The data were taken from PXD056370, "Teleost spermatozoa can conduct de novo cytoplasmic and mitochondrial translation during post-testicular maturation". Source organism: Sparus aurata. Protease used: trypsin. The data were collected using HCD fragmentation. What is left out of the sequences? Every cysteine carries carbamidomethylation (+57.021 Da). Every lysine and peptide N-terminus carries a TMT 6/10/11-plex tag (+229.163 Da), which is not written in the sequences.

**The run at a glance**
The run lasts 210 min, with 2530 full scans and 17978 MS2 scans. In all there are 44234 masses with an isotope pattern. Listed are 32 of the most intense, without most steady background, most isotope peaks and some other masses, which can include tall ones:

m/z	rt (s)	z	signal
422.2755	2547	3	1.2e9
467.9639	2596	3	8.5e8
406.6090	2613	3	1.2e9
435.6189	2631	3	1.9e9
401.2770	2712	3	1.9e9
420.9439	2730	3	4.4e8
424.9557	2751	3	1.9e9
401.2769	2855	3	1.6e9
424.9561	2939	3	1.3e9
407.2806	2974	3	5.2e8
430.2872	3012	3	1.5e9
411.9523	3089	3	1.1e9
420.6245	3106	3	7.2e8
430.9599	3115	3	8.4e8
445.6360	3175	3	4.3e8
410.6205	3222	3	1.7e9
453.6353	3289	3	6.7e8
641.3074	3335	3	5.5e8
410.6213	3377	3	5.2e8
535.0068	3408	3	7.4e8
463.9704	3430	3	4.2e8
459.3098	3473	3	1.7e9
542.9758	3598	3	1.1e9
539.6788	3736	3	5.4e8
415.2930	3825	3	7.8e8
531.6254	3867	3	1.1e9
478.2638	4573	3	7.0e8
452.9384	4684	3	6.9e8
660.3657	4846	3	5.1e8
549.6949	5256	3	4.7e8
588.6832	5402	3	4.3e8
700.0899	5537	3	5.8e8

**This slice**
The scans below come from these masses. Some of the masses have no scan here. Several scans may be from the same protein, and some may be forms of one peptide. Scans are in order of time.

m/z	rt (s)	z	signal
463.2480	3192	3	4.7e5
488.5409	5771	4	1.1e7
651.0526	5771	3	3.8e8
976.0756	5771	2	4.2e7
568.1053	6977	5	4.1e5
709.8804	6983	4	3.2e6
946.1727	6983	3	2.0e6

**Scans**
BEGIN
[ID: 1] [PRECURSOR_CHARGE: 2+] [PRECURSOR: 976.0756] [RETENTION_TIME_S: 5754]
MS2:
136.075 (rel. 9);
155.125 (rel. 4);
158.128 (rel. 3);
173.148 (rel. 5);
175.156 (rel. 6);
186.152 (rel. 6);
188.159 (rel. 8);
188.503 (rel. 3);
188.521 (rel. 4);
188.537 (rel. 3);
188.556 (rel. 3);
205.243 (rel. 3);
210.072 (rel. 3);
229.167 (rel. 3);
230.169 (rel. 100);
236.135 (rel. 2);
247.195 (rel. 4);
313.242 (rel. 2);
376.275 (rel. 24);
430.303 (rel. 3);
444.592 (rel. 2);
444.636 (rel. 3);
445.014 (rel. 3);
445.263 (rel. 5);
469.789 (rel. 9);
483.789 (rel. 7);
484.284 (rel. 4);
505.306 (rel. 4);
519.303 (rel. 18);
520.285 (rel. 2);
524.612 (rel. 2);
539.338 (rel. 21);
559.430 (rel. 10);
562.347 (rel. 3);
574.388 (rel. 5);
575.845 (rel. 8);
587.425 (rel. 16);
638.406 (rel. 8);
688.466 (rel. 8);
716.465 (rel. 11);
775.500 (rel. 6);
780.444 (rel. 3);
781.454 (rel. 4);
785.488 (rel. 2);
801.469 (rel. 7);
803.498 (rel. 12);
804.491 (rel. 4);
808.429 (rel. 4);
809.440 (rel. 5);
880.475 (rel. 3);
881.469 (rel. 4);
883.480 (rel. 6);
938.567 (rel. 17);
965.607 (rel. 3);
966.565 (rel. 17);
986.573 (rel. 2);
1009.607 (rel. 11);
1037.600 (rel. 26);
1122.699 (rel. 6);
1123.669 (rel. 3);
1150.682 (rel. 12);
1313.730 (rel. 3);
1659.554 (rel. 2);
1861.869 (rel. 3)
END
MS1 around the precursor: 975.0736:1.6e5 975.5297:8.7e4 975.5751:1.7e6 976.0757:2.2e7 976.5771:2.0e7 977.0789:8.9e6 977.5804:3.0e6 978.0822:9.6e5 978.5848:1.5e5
Proposed sequence: KESYAIYVYK - firm
Ion assignments: whole tag 230.169, b5 1037.600, y1 376.275, y2 539.338, b5++ 519.303, b4 966.565, a4 938.567, b1 587.425, b3 803.498, b6 1150.682, b2 716.465, a5 1009.607, a1 559.430, Imm-Y 136.075, b6++ 575.845, y3 638.406, y4 801.469, a6 1122.699, a3 775.500, b3 13C 804.491, b3-H2O 785.488

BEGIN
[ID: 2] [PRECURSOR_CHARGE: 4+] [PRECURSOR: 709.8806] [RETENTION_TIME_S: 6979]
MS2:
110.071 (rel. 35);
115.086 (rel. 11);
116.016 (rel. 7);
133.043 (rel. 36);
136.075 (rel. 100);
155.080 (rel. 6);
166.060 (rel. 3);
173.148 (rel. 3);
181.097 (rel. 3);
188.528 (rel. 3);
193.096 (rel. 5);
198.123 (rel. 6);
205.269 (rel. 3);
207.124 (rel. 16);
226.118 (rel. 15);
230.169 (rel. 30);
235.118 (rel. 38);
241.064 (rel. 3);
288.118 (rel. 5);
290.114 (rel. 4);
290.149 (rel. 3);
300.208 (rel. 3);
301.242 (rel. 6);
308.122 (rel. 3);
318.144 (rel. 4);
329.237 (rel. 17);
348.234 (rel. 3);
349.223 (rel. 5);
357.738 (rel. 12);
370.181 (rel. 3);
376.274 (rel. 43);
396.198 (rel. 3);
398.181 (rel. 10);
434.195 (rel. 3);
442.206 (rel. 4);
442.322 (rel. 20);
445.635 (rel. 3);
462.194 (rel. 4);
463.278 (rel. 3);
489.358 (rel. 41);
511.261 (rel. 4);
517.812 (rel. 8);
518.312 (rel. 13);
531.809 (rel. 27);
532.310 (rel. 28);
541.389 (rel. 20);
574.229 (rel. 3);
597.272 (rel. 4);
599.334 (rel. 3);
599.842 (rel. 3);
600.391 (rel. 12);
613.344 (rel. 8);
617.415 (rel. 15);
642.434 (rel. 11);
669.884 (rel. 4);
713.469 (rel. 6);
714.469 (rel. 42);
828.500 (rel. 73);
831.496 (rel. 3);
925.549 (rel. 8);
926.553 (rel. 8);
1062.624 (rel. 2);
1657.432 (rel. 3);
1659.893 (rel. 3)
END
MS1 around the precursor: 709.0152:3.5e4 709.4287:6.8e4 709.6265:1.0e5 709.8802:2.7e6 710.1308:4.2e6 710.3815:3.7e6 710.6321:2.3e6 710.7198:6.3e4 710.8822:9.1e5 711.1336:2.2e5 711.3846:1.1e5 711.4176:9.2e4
Proposed sequence: VLVTADPHYIPGYSGYCPQLK - firm
Ion assignments: Imm-Y 136.075, b6 828.500, y1 376.274, y4 714.469, y2 489.358, int. PH 235.118, Imm-C(cam) 133.043, Imm-H 110.071, whole tag 230.169, b8++ 13C 532.310, b8++ 531.809, b3 541.389, b2 442.322, b1 329.237, int. PH-CO 207.124, int. PQ 226.118, y3 617.415, y4++ 357.738, y3-NH3 600.391, b4 642.434, int. PHY 398.181, b7 13C 926.553, b9++ 613.344, b7 925.549, int. PG 155.080, int. PQ-CO 198.123, a1 301.242, b5 713.469, y4-NH3++ 349.223, int. TAD 288.118, int. PHYI 511.261, int. PGYSG 462.194, int. PGY 318.144, b10++ 669.884, int. GYS-H2O 290.114, int. GYS 308.122

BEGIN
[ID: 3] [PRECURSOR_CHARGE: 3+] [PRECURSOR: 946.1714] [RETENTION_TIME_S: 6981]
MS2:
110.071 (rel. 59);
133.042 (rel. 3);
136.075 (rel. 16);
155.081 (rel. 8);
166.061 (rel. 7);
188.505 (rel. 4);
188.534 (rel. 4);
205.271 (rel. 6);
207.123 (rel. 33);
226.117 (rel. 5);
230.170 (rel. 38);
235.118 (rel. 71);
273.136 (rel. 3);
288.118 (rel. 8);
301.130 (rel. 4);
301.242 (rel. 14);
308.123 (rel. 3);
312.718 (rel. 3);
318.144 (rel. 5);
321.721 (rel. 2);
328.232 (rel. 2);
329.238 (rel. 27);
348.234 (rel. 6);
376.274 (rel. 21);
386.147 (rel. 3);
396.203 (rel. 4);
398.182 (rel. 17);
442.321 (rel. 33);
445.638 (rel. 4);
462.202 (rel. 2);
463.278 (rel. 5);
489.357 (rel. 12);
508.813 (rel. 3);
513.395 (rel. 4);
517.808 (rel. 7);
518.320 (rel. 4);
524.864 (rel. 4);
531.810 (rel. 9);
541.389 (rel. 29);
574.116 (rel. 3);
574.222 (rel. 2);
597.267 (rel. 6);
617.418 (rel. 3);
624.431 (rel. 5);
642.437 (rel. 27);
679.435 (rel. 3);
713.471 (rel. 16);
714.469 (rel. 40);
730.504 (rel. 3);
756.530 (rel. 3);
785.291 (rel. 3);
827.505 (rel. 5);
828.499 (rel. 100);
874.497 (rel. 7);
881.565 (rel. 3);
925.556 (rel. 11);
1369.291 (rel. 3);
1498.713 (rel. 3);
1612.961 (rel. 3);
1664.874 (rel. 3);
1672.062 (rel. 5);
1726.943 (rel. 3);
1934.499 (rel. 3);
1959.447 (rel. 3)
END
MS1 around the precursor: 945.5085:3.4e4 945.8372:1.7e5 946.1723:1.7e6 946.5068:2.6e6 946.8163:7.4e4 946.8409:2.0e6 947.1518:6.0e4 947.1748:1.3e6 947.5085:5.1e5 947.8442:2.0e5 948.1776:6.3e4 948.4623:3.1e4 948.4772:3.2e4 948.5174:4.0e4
The same neutral mass as scan 2, in a different charge state and at about the same time. The peaks in common include that scan's b5, b6, b7, b8++, y1, y2, y3 and y4.
Proposed sequence: VLVTADPHYIPGYSGYCPQLK - firm
Ion assignments: b6 828.499, int. PH 235.118, Imm-H 110.071, y4 714.469, whole tag 230.170, int. PH-CO 207.123, b2 442.321, b3 541.389, b1 329.238, b4 642.437, y1 376.274, int. PHY 398.182, b5 713.471, Imm-Y 136.075, a1 301.242, y2 489.357, b7 925.556, b8++ 531.810, int. TAD 288.118, int. PG 155.081, y5 874.497, int. PGY 318.144, b4-H2O 624.431, int. PQ 226.117, a3 513.395, int. HY 301.130, int. HY-CO 273.136, Imm-C(cam) 133.042, y3 617.418, int. GYS 308.123, int. CPQ 386.147, int. PGYSG 462.202

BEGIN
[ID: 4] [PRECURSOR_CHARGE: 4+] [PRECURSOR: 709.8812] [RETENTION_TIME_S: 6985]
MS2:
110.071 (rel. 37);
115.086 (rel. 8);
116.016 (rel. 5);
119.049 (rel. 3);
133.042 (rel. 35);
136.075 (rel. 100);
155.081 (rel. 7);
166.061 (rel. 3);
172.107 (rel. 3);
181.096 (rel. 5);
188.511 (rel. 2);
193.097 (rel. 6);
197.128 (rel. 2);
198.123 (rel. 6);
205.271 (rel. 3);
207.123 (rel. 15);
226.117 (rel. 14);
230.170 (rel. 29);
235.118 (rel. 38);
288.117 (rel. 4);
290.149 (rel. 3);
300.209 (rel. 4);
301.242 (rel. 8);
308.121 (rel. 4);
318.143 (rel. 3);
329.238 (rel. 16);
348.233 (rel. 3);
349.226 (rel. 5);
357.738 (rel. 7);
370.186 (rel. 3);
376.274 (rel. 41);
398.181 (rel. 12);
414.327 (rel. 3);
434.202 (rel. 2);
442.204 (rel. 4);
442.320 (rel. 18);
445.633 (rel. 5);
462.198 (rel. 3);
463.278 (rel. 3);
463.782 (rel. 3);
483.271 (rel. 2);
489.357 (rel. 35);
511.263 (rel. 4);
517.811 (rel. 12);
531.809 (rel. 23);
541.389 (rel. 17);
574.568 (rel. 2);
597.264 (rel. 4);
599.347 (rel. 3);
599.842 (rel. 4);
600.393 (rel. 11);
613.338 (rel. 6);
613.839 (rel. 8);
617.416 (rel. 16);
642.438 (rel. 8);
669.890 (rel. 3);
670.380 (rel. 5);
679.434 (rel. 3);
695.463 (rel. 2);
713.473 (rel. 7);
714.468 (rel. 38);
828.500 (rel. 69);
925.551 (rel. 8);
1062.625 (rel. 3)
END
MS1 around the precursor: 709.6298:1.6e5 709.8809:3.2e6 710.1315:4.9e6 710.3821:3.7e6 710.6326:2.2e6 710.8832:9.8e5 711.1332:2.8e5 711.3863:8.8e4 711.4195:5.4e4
The same precursor as scan 2 and at about the same time. Recurring here: that scan's b7, b8++, b9++, y1, y2, y3, y4 and y4++.
Proposed sequence: VLVTADPHYIPGYSGYCPQLK - firm
Ion assignments: Imm-Y 136.075, b6 828.500, y1 376.274, y4 714.468, int. PH 235.118, Imm-H 110.071, Imm-C(cam) 133.042, y2 489.357, whole tag 230.170, b8++ 531.809, b2 442.320, b3 541.389, b1 329.238, y3 617.416, int. PH-CO 207.123, int. PQ 226.117, int. PHY 398.181, y3-NH3 600.393, b7 925.551, a1 301.242, b9++ 13C 613.839, b4 642.438, y4++ 357.738, b5 713.473, int. PG 155.081, int. PQ-CO 198.123, b9++ 613.338, y4-NH3++ 349.226, int. PHYI 511.263, int. TAD 288.117, int. GYS 308.121, int. PGY 318.143, a2 414.327, int. PGYSG 462.198, b5-H2O 695.463

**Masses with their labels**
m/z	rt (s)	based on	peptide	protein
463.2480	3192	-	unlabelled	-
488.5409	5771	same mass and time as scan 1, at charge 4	KESYAIYVYK	Histone H2A (A0A671TSD9)
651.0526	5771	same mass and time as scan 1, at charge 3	KESYAIYVYK	Histone H2A (A0A671TSD9)
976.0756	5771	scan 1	KESYAIYVYK	Histone H2A (A0A671TSD9)
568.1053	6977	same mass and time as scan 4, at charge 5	VLVTADPHYIPGYSGYCPQLK	cimip2b
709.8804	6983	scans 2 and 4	VLVTADPHYIPGYSGYCPQLK	cimip2b
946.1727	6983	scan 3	VLVTADPHYIPGYSGYCPQLK	cimip2b